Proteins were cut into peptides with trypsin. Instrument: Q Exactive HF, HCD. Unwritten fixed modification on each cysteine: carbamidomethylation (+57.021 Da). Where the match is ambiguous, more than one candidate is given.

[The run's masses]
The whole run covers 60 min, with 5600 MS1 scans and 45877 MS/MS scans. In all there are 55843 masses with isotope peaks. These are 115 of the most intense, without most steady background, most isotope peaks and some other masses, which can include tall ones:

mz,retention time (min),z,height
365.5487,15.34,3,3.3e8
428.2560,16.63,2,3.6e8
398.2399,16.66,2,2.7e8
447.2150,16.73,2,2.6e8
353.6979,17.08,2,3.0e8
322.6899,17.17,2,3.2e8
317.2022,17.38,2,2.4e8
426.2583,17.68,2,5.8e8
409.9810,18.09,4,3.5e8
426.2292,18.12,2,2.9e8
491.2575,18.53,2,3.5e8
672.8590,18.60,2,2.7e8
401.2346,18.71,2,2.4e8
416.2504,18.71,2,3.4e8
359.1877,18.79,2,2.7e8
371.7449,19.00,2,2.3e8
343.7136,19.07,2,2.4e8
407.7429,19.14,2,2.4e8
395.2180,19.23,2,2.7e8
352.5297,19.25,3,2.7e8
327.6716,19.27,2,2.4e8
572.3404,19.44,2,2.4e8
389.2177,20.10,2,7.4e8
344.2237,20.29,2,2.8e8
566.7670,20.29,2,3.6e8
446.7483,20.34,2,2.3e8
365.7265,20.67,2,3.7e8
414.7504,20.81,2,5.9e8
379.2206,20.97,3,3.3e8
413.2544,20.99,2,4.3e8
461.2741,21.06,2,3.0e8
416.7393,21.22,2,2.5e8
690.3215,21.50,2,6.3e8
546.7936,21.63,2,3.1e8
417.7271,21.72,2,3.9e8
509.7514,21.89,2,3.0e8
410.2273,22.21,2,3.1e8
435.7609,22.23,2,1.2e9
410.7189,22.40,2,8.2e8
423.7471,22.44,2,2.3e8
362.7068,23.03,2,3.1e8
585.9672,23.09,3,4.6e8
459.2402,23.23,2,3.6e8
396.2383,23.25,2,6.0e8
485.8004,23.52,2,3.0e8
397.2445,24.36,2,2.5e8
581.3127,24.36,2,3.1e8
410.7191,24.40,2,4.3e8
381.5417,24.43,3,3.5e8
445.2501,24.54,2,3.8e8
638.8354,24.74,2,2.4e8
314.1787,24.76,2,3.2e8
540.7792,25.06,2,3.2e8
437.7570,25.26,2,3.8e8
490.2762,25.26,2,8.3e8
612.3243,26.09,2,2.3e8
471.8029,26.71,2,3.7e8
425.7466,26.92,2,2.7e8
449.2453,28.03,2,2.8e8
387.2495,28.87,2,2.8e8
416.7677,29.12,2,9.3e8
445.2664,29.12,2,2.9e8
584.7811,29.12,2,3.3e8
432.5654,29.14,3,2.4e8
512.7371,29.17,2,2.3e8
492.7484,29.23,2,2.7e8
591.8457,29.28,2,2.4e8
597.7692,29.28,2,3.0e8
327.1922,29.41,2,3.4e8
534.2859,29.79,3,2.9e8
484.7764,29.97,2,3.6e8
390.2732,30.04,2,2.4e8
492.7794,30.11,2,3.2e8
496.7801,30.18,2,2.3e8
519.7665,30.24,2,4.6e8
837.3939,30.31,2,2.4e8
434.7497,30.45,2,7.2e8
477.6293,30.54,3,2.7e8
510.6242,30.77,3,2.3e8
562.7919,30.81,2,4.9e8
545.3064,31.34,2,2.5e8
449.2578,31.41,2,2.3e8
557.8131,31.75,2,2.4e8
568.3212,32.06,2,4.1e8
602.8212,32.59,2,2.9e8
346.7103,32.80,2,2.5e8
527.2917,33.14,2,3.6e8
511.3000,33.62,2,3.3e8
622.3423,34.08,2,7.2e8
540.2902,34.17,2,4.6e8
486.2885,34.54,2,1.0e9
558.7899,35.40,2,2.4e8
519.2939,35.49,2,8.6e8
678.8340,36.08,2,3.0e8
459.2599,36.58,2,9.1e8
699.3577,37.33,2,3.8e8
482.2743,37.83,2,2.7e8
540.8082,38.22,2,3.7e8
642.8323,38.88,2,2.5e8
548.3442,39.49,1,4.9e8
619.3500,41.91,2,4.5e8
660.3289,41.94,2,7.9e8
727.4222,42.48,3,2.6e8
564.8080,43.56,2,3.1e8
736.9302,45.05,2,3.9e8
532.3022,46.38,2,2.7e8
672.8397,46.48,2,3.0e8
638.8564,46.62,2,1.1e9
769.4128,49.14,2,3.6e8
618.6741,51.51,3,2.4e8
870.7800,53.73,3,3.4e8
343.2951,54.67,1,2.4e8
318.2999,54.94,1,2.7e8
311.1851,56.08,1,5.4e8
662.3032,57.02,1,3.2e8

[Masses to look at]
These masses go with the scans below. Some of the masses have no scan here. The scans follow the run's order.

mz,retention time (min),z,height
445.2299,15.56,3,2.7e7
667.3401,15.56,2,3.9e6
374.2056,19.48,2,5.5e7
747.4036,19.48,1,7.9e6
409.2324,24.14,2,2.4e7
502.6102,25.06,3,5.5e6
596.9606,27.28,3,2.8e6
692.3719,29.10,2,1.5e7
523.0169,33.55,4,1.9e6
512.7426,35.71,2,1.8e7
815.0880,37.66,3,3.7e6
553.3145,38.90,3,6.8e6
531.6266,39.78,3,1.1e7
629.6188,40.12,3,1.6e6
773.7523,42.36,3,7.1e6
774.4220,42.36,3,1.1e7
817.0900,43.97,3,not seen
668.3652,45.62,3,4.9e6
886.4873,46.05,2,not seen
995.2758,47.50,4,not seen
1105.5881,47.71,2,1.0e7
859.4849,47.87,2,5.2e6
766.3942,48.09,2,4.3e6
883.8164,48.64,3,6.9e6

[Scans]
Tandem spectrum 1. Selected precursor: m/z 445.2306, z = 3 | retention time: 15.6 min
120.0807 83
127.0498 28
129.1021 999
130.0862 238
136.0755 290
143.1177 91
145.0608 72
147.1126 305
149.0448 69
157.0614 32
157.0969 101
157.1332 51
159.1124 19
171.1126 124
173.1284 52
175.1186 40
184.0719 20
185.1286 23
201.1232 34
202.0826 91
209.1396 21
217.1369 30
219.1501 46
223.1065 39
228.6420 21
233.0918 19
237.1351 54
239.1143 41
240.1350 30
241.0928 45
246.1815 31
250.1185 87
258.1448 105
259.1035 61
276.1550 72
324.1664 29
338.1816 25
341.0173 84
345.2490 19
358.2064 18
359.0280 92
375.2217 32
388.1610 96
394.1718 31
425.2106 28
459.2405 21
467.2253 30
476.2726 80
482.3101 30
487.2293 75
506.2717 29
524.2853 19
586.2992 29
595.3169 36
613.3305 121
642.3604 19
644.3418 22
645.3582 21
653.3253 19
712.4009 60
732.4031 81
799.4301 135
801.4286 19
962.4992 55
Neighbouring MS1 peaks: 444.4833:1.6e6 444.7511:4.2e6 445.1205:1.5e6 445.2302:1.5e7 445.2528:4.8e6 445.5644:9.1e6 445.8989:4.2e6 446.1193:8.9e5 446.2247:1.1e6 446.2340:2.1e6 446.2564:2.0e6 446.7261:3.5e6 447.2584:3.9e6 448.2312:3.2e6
ID: IGSNYSVHTVEK, secure
Marked peaks: y1 147.1126, y2 276.1550, y3 375.2217, y4 476.2726, y5 613.3305, y6 712.4009, y7 799.4301, y8 962.4992, b2 171.1126, b3 258.1448, y1-H2O 129.1021, y1-NH3 130.0862, y4-NH3 459.2405, y5-H2O 595.3169, b3-H2O 240.1350, a2 143.1177, GSN-H2O internal 241.0928, GSN internal 259.1035, SVH internal 324.1664, VHT internal 338.1816, SVHT internal 425.2106, HTVE internal 467.2253, YSVH internal 487.2293, immonium Y 136.0755

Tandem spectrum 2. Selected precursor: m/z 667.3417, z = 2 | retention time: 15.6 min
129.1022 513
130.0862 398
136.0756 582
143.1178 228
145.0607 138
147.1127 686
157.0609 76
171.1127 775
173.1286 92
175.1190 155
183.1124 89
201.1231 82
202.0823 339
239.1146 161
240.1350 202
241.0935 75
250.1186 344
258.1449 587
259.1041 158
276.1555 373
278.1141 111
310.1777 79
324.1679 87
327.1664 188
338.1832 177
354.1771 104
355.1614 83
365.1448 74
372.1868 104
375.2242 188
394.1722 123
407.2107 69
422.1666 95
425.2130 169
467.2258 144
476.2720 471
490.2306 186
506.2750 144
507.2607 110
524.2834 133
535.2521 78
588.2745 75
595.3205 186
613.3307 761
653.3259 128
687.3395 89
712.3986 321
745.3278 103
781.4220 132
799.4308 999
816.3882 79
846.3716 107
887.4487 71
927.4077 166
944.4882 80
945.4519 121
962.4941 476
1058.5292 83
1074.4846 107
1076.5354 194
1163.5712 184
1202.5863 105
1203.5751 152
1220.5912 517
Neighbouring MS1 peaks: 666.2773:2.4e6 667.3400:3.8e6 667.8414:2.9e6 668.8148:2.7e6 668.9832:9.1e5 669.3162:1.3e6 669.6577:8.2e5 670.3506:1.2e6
Same neutral mass as scan 1, at another charge and at about the same time. Recurring here: scan 1's y1, y2, y3, y4, y5, y6, y7 and y8.
ID: IGSNYSVHTVEK, secure
Marked peaks: y1 147.1127, y2 276.1555, y3 375.2242, y4 476.2720, y5 613.3307, y6 712.3986, y7 799.4308, y8 962.4941, y9 1076.5354, y10 1163.5712, y11 1220.5912, b2 171.1127, b3 258.1449, b4 372.1868, b5 535.2521, b10 1058.5292, y1-H2O 129.1022, y1-NH3 130.0862, y5-H2O 595.3205, y7-H2O 781.4220, y8-H2O 944.4882, y11-H2O 1202.5863, y11-NH3 1203.5751, b3-H2O 240.1350, b4-H2O 354.1771, b4-NH3 355.1614, a2 143.1178, GS internal 145.0607, TV-CO internal 173.1286, TV-H2O internal 183.1124, TV internal 201.1231, SN internal 202.0823, HT internal 239.1146, GSN-H2O internal 241.0935, NY-CO internal 250.1186, GSN internal 259.1041, NY internal 278.1141, SVH internal 324.1679, VHT internal 338.1832, SNY internal 365.1448, GSNY internal 422.1666, SVHT internal 425.2130, HTVE internal 467.2258, immonium Y 136.0756

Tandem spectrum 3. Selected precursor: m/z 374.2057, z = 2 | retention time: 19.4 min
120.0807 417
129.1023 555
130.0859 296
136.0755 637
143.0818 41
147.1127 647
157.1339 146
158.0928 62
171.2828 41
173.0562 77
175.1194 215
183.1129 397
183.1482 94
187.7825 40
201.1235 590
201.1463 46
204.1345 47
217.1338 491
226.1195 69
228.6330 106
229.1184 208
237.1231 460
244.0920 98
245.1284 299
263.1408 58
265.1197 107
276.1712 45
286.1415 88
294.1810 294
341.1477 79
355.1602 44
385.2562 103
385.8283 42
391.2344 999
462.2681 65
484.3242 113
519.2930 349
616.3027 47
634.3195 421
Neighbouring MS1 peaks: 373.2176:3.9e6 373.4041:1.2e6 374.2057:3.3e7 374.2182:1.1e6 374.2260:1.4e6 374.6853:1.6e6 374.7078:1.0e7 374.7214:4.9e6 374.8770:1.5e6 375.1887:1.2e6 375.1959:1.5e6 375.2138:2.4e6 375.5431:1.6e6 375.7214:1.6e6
ID: LDGAPFK, secure
Marked peaks: y1 147.1127, y2 294.1810, y3 391.2344, y4 462.2681, y5 519.2930, y6 634.3195, b2 229.1184, b3 286.1415, y1-H2O 129.1023, y1-NH3 130.0859, y2-H2O 276.1712, y6-H2O 616.3027, a2 201.1235, DG internal 173.0562, PF-CO internal 217.1338, GAP internal 226.1195, DGA internal 244.0920, PF internal 245.1284, DGAP internal 341.1477, immonium F 120.0807

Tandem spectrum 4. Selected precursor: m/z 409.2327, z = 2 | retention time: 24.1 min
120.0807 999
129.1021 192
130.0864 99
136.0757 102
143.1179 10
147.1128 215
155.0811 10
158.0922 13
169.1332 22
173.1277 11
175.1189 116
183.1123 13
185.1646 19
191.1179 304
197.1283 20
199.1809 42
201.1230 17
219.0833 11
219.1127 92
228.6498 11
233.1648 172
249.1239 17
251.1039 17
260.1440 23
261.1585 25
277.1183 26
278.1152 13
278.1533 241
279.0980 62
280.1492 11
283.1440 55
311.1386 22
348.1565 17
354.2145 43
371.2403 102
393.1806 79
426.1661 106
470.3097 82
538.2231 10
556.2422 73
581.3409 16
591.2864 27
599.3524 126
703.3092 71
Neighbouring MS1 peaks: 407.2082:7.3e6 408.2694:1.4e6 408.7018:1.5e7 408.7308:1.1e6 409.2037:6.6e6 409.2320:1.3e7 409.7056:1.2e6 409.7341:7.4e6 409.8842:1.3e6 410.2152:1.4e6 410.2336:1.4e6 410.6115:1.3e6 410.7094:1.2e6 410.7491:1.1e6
ID: AFEVPVR, favoured
Marked peaks: y1 175.1189, y3 371.2403, y4 470.3097, y5 599.3524, b2 219.1127, b3 348.1565, y1-NH3 158.0922, y3-NH3 354.2145, y5-H2O 581.3409, a2 191.1179, VP-CO internal 169.1332, VP internal 197.1283, FE-CO internal 249.1239, FE internal 277.1183, immonium F 120.0807

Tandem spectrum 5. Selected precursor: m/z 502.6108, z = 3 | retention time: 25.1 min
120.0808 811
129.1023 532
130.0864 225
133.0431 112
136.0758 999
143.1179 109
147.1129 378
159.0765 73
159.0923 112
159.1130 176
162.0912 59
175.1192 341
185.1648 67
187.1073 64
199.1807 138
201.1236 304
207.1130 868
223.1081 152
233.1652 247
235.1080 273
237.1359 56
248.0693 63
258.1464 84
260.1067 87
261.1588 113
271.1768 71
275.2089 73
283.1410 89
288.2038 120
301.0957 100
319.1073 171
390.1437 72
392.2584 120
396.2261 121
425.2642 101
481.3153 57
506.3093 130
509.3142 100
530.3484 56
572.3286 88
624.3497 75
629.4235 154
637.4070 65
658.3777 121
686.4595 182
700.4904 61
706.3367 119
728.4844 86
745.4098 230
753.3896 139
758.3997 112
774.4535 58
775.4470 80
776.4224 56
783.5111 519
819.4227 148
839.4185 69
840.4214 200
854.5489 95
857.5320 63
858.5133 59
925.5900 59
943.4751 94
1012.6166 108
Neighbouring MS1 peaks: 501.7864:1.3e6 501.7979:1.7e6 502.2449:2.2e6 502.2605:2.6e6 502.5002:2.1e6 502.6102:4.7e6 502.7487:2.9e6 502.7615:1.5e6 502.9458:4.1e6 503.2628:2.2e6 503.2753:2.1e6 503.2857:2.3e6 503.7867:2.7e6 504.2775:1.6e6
ID: SFVCSAAPGGALLKK, secure
Marked peaks: y1 147.1129, y2 275.2089, y7 686.4595, y8 783.5111, y8++ 392.2584, y9 854.5489, y10 925.5900, y11 1012.6166, b2 235.1080, y1-H2O 129.1023, y1-NH3 130.0864, a2 207.1130, APGG internal 283.1410, CSA-H2O internal 301.0957, CSA internal 319.1073, CSAA internal 390.1437, PGGAL internal 396.2261, immonium F 120.0808, immonium C(cam) 133.0431

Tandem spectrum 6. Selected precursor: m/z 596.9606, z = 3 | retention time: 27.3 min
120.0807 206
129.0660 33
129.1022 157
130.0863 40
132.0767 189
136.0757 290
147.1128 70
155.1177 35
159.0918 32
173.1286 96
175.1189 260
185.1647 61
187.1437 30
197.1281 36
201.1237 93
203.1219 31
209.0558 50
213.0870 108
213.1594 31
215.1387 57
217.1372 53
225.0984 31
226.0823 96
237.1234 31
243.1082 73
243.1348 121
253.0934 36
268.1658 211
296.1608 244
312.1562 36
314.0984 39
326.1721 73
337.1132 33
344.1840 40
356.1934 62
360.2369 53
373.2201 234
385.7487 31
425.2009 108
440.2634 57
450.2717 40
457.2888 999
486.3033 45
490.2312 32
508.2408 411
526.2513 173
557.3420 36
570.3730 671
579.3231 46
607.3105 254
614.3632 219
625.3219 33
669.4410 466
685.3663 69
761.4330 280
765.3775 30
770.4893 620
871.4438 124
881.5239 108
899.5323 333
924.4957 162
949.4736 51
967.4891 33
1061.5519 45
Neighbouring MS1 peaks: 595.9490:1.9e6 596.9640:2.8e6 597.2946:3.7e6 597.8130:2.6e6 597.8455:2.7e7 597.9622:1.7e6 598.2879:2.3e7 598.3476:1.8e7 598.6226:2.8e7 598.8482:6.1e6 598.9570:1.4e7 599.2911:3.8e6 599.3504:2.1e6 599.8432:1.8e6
ID: NQQLEDHYFGAIPTR, secure
Marked peaks: y1 175.1189, y3 373.2201, y4 486.3033, y5 557.3420, y6 614.3632, y7 761.4330, y8 924.4957, y9 1061.5519, b2 243.1082, y3-NH3 356.1934, y13-NH3++ 765.3775, b2-H2O 225.0984, b2-NH3 226.0823, immonium F 120.0807, immonium Y 136.0757

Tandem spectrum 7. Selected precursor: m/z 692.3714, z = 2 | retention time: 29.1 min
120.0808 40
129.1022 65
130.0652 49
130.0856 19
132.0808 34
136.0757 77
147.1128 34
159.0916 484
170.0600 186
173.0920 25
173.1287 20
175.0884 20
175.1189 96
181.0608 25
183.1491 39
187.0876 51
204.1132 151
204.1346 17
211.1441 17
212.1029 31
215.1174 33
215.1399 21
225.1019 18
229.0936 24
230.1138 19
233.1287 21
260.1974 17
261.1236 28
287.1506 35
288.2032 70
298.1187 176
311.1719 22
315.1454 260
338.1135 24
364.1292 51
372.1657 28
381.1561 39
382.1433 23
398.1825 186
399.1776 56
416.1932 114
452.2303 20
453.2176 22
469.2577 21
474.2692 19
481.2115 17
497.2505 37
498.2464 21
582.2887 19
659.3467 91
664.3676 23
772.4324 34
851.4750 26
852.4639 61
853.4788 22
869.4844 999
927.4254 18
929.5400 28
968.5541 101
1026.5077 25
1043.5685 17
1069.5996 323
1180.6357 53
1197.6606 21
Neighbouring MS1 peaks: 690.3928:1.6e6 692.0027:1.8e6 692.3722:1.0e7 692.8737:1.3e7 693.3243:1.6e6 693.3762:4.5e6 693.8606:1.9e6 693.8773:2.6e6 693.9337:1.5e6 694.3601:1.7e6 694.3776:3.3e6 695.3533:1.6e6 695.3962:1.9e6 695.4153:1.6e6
ID: WQTVPIGQGEIR, secure
Marked peaks: y1 175.1189, y2 288.2032, y4 474.2692, y6 659.3467, y7 772.4324, y8 869.4844, y9 968.5541, y10 1069.5996, y11 1197.6606, b2 315.1454, b3 416.1932, y8-H2O 851.4750, y8-NH3 852.4639, y11-NH3 1180.6357, b2-NH3 298.1187, b3-H2O 398.1825, b4-H2O 497.2505, a2 287.1506, PI-CO internal 183.1491, PI internal 211.1441, QT-H2O internal 212.1029, QT internal 230.1138, PIGQGE internal 582.2887, immonium W 159.0916

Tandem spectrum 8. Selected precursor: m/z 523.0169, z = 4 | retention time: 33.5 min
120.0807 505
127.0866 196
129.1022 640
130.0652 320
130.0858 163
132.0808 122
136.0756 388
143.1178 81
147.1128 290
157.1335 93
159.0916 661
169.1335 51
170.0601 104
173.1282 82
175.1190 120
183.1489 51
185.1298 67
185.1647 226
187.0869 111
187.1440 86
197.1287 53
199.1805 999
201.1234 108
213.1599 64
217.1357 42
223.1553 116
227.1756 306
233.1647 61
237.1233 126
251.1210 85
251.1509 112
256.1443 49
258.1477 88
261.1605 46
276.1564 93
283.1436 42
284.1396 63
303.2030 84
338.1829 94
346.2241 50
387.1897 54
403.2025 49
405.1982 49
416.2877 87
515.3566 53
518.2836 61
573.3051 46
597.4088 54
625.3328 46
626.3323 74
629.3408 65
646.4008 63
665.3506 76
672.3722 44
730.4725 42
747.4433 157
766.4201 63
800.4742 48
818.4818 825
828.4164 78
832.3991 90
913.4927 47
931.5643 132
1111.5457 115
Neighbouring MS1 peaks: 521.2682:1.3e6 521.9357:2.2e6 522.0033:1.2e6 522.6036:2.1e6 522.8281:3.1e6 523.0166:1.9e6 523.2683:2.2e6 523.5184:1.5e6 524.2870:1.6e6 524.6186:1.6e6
ID: VWTYKDGKPWYFLEEK, probable
Marked peaks: y1 147.1128, y2 276.1564, y3 405.1982, y4 518.2836, y5 665.3506, y6 828.4164, y8 1111.5457, y1-H2O 129.1022, y1-NH3 130.0858, y2-H2O 258.1477, y3-H2O 387.1897, b7-H2O 832.3991, immonium F 120.0807, immonium Y 136.0756, immonium W 159.0916

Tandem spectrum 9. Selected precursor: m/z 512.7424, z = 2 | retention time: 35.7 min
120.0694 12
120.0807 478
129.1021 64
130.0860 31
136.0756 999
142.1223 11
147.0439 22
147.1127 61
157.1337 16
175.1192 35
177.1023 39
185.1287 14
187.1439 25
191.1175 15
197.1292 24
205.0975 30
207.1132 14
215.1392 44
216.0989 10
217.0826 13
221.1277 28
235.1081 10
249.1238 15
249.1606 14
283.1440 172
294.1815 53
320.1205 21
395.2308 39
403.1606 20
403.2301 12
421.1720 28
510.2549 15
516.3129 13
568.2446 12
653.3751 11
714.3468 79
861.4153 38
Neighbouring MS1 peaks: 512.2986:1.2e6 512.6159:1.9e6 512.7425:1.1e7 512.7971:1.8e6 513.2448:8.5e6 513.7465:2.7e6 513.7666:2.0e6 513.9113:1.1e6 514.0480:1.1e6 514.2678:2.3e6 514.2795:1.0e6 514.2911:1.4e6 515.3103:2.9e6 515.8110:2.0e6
ID: YFGFDTFK, secure
Marked peaks: y1 147.1127, y2 294.1815, y3 395.2308, y4 510.2549, y6 714.3468, y7 861.4153, y1-H2O 129.1021, y1-NH3 130.0860, a2 283.1440, FG-CO internal 177.1023, FG internal 205.0975, DT internal 217.0826, TF-CO internal 221.1277, TF internal 249.1238, GFDT internal 421.1720, immonium F 120.0807, immonium Y 136.0756

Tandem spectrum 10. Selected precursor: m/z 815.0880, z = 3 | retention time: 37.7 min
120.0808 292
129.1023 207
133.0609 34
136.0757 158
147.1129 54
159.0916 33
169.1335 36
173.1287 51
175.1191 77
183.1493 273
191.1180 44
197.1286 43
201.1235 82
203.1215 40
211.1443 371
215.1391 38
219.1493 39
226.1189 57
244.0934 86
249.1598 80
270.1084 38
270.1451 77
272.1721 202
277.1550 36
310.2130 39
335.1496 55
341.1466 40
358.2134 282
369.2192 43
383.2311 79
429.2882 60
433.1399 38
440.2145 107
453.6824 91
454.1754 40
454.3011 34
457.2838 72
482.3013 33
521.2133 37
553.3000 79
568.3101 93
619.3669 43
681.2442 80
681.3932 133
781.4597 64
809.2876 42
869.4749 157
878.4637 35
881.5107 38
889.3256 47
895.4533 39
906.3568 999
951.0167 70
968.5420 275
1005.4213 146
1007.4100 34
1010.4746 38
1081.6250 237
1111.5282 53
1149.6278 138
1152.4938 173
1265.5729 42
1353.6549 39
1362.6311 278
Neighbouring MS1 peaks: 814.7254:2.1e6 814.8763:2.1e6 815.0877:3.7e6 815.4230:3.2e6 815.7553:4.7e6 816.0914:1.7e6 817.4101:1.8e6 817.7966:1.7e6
ID: VTSLKPGDAVIPLFVPQCGECR, secure
Marked peaks: y1 175.1191, y2 335.1496, y4 521.2133, y5 681.2442, y7 906.3568, y7++ 453.6824, y8 1005.4213, y9 1152.4938, y10 1265.5729, y11 1362.6311, b2 201.1235, b9 869.4749, b10 968.5420, b11 1081.6250, y7-NH3 889.3256, b3-H2O 270.1451, b4-H2O 383.2311, a2 173.1287, VP-CO internal 169.1335, IP-CO internal 183.1493, VP internal 197.1286, IP internal 211.1443, PQ internal 226.1189, GDA internal 244.0934, PGD internal 270.1084, VIP internal 310.2130, PGDA internal 341.1466, PLF internal 358.2134, PGDAV internal 440.2145, PLFV internal 457.2838, PGDAVI internal 553.3000, immonium F 120.0808

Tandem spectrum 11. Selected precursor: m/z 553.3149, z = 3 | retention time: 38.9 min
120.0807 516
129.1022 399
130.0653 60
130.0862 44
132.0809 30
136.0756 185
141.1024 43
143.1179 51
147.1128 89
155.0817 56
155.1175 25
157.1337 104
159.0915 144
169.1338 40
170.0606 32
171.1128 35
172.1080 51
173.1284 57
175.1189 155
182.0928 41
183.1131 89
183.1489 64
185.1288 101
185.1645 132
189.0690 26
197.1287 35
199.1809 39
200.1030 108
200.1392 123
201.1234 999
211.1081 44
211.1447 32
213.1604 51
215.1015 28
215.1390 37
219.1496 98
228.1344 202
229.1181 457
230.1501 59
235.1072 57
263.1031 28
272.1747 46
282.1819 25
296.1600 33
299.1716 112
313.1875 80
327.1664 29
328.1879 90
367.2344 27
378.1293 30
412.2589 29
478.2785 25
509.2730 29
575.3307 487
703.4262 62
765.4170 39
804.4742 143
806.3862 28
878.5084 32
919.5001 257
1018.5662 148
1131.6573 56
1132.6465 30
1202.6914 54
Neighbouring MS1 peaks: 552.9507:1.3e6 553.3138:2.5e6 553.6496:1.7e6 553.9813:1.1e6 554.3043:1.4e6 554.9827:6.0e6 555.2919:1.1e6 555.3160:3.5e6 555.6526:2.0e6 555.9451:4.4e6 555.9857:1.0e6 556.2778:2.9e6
ID: DLVQALVDTKPGVFR, secure
Marked peaks: y1 175.1189, y4 478.2785, y5 575.3307, y6 703.4262, y7 804.4742, y8 919.5001, y9 1018.5662, y10 1131.6573, y11 1202.6914, b2 229.1181, b3 328.1879, b2-H2O 211.1081, b5-H2O 509.2730, a2 201.1234, PG internal 155.0817, AL-CO internal 157.1337, QA-CO internal 172.1080, AL internal 185.1288, LV-CO internal 185.1645, QA internal 200.1030, VQ-CO internal 200.1392, LV internal 213.1604, VD internal 215.1015, VQ internal 228.1344, TK internal 230.1501, VQA internal 299.1716, QAL internal 313.1875, LVQA internal 412.2589, immonium F 120.0807

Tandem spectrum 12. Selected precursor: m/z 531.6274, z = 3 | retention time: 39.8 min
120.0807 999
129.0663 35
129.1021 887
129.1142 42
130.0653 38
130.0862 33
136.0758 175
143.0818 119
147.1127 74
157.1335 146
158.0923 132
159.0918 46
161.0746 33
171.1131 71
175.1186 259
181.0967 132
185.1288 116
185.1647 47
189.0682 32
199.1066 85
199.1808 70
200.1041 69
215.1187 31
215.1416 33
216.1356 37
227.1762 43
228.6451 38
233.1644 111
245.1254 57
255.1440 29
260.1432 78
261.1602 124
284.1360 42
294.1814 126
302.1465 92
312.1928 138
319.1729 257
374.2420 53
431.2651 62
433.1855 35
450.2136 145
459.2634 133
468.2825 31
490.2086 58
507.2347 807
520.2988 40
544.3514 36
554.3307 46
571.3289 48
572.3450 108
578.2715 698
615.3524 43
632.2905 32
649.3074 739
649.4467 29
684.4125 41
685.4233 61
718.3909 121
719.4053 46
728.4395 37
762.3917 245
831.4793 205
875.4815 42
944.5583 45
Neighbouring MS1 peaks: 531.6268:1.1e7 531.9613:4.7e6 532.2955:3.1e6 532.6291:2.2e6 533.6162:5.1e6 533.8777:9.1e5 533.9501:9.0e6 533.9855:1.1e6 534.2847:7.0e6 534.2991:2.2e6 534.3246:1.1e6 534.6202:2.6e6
ID: MKPTLFLLAAGMGSR, secure
Marked peaks: y1 175.1186, y3 319.1729, y4 450.2136, y5 507.2347, y6 578.2715, y7 649.3074, y8 762.3917, y9 875.4815, b2 260.1432, b5 571.3289, b6 718.3909, b7 831.4793, b8 944.5583, y1-NH3 158.0923, y2-NH3 245.1254, y3-NH3 302.1465, y4-NH3 433.1855, y5-NH3 490.2086, AG internal 129.0663, AA internal 143.0818, LA-CO internal 157.1335, GM-CO internal 161.0746, PT-CO internal 171.1131, PT-H2O internal 181.0967, LA internal 185.1288, GM internal 189.0682, PT internal 199.1066, LL-CO internal 199.1808, AAG internal 200.1041, LL internal 227.1762, LF-CO internal 233.1644, LF internal 261.1602, PTL-H2O internal 294.1814, PTL internal 312.1928, LFL internal 374.2420, PTLF internal 459.2634, PTLFL internal 572.3450, PTLFLL internal 685.4233, immonium F 120.0807, immonium R 129.1142

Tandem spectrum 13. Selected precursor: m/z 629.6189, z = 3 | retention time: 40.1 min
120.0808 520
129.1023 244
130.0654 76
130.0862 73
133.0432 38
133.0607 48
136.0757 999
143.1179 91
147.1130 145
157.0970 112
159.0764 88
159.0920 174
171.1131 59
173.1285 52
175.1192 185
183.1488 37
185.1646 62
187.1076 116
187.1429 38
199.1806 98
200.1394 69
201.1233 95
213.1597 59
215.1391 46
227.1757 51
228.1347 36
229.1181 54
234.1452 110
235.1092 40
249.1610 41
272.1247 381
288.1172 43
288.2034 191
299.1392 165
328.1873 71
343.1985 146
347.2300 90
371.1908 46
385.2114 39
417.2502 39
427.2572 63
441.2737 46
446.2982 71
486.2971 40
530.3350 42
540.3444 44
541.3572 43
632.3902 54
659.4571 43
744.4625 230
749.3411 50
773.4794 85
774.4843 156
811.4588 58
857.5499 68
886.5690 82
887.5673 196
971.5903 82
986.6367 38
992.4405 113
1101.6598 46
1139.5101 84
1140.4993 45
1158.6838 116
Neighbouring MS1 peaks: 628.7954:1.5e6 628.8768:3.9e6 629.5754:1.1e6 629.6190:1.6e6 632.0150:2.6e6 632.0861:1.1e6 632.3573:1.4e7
ID: YYGLNHFGWWCDIR, favoured
Marked peaks: y1 175.1192, y2 288.2034, y5 749.3411, y7 992.4405, y8 1139.5101, a2 299.1392, immonium F 120.0808, immonium C(cam) 133.0432, immonium Y 136.0757, immonium W 159.0920

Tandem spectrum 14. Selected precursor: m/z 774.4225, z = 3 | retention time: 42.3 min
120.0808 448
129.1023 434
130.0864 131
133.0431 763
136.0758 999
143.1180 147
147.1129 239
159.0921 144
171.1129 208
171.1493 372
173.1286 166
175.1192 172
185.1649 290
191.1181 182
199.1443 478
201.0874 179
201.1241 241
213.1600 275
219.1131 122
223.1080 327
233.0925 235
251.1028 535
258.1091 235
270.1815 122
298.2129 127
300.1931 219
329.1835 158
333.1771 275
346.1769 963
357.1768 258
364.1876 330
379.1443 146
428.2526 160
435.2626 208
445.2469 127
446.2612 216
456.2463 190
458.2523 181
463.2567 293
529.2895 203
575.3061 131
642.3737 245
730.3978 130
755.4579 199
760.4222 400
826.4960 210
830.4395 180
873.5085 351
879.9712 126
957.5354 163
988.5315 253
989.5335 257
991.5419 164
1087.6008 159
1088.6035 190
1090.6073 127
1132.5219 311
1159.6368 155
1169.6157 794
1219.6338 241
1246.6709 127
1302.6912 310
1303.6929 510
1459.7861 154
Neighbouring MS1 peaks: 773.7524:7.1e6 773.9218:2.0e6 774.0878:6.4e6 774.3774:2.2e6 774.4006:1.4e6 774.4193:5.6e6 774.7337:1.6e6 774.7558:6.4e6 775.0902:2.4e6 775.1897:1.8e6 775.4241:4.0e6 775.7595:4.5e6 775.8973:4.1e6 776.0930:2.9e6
ID: YSIVVVAEGVGSAVDIGKEIGEK at M+2, secure
Marked peaks: y1 147.1129, y3 333.1771, y4 446.2612, y5 575.3061, y7 760.4222, y8 873.5085, y9 988.5315, y10 1087.6008, y13 1302.6912, b2 251.1028, b3 364.1876, b4 463.2567, y1-H2O 129.1023, y1-NH3 130.0864, y4-H2O 428.2526, b2-H2O 233.0925, b3-H2O 346.1769, b4-H2O 445.2469, a2 223.1080, a4 435.2626, AEG internal 258.1091, VVA internal 270.1815, VVV internal 298.2129, SIV internal 300.1931, VAEG internal 357.1768, immonium Y 136.0758, y9 13C 989.5335, y10 13C 1088.6035, y13 13C 1303.6929

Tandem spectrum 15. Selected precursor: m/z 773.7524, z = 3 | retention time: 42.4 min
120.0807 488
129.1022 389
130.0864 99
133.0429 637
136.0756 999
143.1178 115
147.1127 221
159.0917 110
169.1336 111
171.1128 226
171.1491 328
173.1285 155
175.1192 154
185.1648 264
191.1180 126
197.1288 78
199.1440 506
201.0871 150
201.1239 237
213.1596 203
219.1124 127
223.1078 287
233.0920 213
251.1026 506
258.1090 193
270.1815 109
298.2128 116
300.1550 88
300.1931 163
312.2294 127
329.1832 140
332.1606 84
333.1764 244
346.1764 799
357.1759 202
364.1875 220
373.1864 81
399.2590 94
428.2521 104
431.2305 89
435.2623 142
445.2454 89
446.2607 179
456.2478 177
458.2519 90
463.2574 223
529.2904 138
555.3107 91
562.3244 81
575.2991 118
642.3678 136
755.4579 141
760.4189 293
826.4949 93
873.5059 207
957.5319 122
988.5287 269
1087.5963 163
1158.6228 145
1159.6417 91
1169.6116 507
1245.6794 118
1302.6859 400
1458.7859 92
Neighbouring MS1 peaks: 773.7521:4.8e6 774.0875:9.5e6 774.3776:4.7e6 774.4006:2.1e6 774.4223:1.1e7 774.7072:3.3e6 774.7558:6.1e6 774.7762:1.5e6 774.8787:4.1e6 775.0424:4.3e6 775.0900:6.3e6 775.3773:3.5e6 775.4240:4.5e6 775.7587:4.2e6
ID: YSIVVVAEGVGSAVDIGKEIGEK, secure
Marked peaks: y1 147.1127, y3 333.1764, y4 446.2607, y5 575.2991, y7 760.4189, y8 873.5059, y9 988.5287, y10 1087.5963, y11 1158.6228, y12 1245.6794, y13 1302.6859, y15 1458.7859, b2 251.1026, b3 364.1875, b4 463.2574, b5 562.3244, y1-H2O 129.1022, y1-NH3 130.0864, y4-H2O 428.2521, b2-H2O 233.0920, b3-H2O 346.1764, b4-H2O 445.2454, a2 223.1078, a4 435.2623, VA-CO internal 143.1178, VA internal 171.1128, VV-CO internal 171.1491, SI-CO internal 173.1285, IV-CO internal 185.1648, VV internal 199.1440, AE internal 201.0871, SI internal 201.1239, IV internal 213.1596, AEG internal 258.1090, VVA internal 270.1815, VVV internal 298.2128, VAE internal 300.1550, SIV internal 300.1931, IVV internal 312.2294, VAEG internal 357.1759, SIVV internal 399.2590, immonium Y 136.0756

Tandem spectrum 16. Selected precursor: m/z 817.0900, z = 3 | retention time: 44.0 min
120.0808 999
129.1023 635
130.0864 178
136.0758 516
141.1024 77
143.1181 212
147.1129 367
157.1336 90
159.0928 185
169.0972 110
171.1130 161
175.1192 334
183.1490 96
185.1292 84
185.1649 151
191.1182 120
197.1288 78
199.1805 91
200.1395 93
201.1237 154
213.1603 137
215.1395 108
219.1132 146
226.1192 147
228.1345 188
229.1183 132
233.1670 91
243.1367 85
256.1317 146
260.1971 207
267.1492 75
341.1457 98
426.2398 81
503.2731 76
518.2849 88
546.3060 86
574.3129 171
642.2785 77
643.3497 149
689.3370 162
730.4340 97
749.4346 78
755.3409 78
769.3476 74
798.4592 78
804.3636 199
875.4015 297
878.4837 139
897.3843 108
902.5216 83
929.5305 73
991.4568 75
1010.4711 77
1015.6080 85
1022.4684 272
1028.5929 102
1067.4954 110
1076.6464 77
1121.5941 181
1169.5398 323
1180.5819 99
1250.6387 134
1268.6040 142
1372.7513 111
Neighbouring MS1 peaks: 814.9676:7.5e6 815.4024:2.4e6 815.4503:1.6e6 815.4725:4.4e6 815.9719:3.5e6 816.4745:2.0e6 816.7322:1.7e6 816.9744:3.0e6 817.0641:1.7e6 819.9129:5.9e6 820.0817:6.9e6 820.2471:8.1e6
ID: AVNSLVANGCVIEGSVENSILFR at M+1, favoured
Marked peaks: y1 175.1192, y6 749.4346, y10 1121.5941, y11 1250.6387, b2 171.1130, a2 143.1181, immonium F 120.0808

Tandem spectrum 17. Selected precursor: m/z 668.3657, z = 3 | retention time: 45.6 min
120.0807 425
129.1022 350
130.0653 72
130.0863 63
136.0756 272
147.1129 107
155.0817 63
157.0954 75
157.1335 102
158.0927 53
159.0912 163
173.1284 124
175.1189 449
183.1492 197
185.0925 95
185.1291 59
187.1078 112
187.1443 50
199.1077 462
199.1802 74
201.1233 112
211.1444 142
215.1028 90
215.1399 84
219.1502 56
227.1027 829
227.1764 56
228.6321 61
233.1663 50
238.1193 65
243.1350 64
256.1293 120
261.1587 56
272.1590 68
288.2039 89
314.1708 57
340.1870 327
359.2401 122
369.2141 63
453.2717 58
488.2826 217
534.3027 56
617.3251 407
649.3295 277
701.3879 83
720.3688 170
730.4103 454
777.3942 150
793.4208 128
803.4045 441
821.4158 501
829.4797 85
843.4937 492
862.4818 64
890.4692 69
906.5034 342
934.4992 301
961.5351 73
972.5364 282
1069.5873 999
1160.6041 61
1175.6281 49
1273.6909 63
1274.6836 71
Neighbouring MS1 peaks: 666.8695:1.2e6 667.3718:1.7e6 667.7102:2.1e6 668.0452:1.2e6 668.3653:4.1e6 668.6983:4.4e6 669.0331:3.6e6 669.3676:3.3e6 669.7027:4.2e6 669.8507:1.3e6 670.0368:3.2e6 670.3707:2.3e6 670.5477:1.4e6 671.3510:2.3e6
ID: RITYDATIPELLEEAIR, secure
Marked peaks: y1 175.1189, y2 288.2039, y3 359.2401, y4 488.2826, y5 617.3251, y6 730.4103, y7 843.4937, y8 972.5364, y9 1069.5873, b4 534.3027, b5 649.3295, b6 720.3688, b7 821.4158, b8 934.4992, b10 1160.6041, y1-NH3 158.0927, b7-H2O 803.4045, a7 793.4208, a8 906.5034, AI-CO internal 157.1335, IP-CO internal 183.1492, AI internal 185.1291, IT-CO internal 187.1443, PE-CO internal 199.1077, LL-CO internal 199.1802, IP internal 211.1444, IT internal 215.1399, PE internal 227.1027, LL internal 227.1764, EL internal 243.1350, EAI internal 314.1708, IPE internal 340.1870, IPEL internal 453.2717, immonium Y 136.0756

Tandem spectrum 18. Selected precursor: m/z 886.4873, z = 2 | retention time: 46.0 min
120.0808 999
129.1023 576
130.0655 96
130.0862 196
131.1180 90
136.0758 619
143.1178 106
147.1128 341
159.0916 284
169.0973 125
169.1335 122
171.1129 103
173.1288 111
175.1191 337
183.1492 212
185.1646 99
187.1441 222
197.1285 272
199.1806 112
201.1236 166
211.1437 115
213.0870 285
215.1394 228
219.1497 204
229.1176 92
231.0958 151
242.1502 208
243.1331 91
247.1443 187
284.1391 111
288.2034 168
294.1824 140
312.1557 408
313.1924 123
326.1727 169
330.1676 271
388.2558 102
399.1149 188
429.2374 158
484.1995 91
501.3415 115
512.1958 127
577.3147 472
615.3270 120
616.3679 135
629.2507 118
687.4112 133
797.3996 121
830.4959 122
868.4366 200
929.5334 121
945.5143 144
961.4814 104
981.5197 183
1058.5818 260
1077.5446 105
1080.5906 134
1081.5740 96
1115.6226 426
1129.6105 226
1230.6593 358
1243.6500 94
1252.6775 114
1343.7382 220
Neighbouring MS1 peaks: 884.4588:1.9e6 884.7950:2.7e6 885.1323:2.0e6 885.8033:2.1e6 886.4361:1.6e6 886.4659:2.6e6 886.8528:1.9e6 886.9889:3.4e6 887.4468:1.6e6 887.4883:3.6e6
ID: ETVVLTAEEIADLAGIK, secure
Marked peaks: y1 147.1128, y4 388.2558, y5 501.3415, y6 616.3679, y7 687.4112, y9 929.5334, y10 1058.5818, y11 1129.6105, y12 1230.6593, y13 1343.7382, b2 231.0958, b3 330.1676, b4 429.2374, y1-H2O 129.1023, y1-NH3 130.0862, b2-H2O 213.0870, b3-H2O 312.1557, LAG internal 242.1502

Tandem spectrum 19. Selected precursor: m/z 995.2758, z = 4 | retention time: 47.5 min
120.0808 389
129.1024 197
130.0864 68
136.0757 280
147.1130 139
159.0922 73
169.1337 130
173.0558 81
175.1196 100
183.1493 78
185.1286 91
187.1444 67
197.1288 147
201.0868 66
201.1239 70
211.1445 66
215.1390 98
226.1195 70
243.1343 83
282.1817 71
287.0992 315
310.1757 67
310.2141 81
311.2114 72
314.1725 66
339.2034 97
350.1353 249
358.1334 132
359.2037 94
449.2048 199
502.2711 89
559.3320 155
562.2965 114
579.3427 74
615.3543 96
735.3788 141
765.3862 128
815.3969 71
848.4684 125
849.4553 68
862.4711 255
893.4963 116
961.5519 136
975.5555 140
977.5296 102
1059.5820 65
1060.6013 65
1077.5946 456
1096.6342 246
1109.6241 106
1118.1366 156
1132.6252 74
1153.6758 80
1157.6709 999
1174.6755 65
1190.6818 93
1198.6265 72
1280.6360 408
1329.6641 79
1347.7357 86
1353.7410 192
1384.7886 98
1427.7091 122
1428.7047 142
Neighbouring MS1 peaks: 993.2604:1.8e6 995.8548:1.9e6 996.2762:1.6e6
ID: unknown

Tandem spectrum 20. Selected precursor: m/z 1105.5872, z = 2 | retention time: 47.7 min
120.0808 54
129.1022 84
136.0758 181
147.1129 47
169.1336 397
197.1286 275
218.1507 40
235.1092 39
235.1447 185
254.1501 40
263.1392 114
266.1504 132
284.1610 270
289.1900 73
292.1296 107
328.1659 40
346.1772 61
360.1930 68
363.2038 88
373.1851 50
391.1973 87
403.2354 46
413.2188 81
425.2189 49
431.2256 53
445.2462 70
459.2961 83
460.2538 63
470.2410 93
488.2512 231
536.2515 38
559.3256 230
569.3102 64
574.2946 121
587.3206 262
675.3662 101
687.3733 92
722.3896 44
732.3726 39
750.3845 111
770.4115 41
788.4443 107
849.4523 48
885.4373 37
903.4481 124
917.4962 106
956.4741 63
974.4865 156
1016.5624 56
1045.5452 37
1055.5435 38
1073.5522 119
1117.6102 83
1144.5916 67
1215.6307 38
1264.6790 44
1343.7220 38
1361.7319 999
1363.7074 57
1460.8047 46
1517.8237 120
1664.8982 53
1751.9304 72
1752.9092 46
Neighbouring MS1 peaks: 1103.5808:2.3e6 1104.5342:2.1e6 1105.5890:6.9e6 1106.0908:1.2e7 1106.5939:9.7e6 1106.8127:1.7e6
ID: unidentified

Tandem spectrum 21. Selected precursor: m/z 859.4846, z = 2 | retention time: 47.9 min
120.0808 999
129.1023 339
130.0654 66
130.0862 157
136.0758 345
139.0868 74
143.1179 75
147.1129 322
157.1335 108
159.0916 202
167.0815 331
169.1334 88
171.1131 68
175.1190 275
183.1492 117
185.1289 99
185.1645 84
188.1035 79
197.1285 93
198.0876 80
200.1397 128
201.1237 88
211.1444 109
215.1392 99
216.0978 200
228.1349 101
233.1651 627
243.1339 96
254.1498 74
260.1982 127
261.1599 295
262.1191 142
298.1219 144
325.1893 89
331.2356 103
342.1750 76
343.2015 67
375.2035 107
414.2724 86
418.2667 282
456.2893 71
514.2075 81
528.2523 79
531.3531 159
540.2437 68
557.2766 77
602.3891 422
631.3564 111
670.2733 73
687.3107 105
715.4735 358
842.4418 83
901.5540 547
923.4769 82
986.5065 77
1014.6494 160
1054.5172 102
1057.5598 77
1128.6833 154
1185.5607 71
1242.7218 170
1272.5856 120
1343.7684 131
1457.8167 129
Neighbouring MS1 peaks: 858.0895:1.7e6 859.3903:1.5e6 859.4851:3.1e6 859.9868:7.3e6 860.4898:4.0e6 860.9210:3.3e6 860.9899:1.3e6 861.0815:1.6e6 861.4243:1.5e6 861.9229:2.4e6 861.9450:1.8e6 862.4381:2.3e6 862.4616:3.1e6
ID: IFNTNNLWIALSAIK, secure
Marked peaks: y1 147.1129, y2 260.1982, y3 331.2356, y4 418.2667, y5 531.3531, y6 602.3891, y7 715.4735, y8 901.5540, y9 1014.6494, y10 1128.6833, y11 1242.7218, y12 1343.7684, y13 1457.8167, b2 261.1599, b3 375.2035, y1-H2O 129.1023, y1-NH3 130.0862, b6-NH3 687.3107, a2 233.1651, IA-CO internal 157.1335, IA internal 185.1289, NT-CO internal 188.1035, NT-H2O internal 198.0876, NL-CO internal 200.1397, LS internal 201.1237, NT internal 216.0978, NL internal 228.1349, FN internal 262.1191, ALSA internal 343.2015, immonium F 120.0808, immonium W 159.0916

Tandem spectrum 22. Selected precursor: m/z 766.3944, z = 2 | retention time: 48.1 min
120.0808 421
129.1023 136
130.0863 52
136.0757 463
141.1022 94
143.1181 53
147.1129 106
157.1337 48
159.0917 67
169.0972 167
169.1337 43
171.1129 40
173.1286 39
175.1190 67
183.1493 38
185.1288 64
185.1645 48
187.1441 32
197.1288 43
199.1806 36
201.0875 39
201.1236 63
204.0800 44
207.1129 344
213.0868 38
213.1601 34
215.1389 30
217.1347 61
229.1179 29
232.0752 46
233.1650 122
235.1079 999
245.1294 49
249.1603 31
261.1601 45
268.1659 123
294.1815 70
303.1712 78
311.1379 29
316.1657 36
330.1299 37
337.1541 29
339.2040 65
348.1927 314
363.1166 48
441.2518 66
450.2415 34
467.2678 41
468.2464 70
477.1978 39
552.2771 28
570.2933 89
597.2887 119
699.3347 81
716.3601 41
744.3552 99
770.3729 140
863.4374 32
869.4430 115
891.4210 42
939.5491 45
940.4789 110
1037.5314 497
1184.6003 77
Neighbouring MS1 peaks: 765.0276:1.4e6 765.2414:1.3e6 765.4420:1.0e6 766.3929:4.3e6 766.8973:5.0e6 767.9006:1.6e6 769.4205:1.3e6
ID: YALFPAVAEEFFK, secure
Marked peaks: y1 147.1129, y2 294.1815, y3 441.2518, y4 570.2933, y5 699.3347, y6 770.3729, y7 869.4430, y8 940.4789, y9 1037.5314, y10 1184.6003, b2 235.1079, b3 348.1927, y1-H2O 129.1023, y1-NH3 130.0863, y4-H2O 552.2771, a2 207.1129, PA-CO internal 141.1022, AV-CO internal 143.1181, AL-CO internal 157.1337, PA internal 169.0972, AV internal 171.1129, AL internal 185.1288, AE internal 201.0875, FP-CO internal 217.1347, LF-CO internal 233.1650, FP internal 245.1294, LF internal 261.1601, PAV internal 268.1659, FPA internal 316.1657, AEE internal 330.1299, PAVA internal 339.2040, PAVAE internal 468.2464, AEEF internal 477.1978, PAVAEE internal 597.2887, immonium F 120.0808, immonium Y 136.0757

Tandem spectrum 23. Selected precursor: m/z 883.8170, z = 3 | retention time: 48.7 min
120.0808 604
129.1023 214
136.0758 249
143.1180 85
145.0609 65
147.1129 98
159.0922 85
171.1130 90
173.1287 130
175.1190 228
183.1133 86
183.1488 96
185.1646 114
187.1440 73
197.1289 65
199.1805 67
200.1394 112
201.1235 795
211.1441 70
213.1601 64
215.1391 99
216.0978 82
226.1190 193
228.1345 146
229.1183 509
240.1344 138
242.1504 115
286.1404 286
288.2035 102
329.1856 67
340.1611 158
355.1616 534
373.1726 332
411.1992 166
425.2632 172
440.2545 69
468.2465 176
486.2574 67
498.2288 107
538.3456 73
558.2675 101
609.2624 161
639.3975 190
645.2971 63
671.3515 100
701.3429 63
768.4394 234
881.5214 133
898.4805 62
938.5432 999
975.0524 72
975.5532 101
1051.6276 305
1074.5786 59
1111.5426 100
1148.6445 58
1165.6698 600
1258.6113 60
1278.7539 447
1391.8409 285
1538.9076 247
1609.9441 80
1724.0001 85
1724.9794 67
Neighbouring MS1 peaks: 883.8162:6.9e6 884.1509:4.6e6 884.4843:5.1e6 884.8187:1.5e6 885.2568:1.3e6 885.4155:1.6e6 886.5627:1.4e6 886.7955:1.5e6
ID: DLGSIQSPQNAFLLNLGLETLHLR, secure
Marked peaks: y1 175.1190, y2 288.2035, y3 425.2632, y4 538.3456, y5 639.3975, y6 768.4394, y7 881.5214, y8 938.5432, y9 1051.6276, y10 1165.6698, y11 1278.7539, y12 1391.8409, y13 1538.9076, y14 1609.9441, y15 1724.0001, y17++ 975.0524, b2 229.1183, b3 286.1404, b4 373.1726, b5 486.2574, b7 701.3429, b11 1111.5426, b12 1258.6113, y10-NH3 1148.6445, b4-H2O 355.1616, b5-H2O 468.2465, a2 201.1235, LG-CO internal 143.1180, GS internal 145.0609, LG internal 171.1130, TL-CO internal 187.1440, TL-H2O internal 197.1289, LN-CO internal 200.1394, TL internal 215.1391, QS internal 216.0978, PQ internal 226.1190, LN internal 228.1345, IQ internal 242.1504, PQN internal 340.1611, PQNA internal 411.1992, PQNAF internal 558.2675, PQNAFL internal 671.3515, immonium F 120.0808, y17++ 13C 975.5532

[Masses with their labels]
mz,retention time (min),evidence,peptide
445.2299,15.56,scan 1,IGSNYSVHTVEK
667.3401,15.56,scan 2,IGSNYSVHTVEK
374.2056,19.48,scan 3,LDGAPFK
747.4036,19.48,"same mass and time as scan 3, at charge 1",LDGAPFK
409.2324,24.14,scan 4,AFEVPVR (uncertain)
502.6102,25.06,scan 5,SFVCSAAPGGALLKK
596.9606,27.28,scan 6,NQQLEDHYFGAIPTR
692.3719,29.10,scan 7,WQTVPIGQGEIR
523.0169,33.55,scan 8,VWTYKDGKPWYFLEEK
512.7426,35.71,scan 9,YFGFDTFK
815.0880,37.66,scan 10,VTSLKPGDAVIPLFVPQCGECR
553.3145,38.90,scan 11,DLVQALVDTKPGVFR
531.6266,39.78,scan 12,MKPTLFLLAAGMGSR
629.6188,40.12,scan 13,YYGLNHFGWWCDIR (uncertain)
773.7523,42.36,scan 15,YSIVVVAEGVGSAVDIGKEIGEK
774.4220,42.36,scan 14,YSIVVVAEGVGSAVDIGKEIGEK at M+2
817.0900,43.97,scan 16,AVNSLVANGCVIEGSVENSILFR at M+1 (uncertain)
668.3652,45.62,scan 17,RITYDATIPELLEEAIR
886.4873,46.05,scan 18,ETVVLTAEEIADLAGIK
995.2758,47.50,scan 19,unknown
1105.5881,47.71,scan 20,unknown
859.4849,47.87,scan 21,IFNTNNLWIALSAIK
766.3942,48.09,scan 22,YALFPAVAEEFFK
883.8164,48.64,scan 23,DLGSIQSPQNAFLLNLGLETLHLR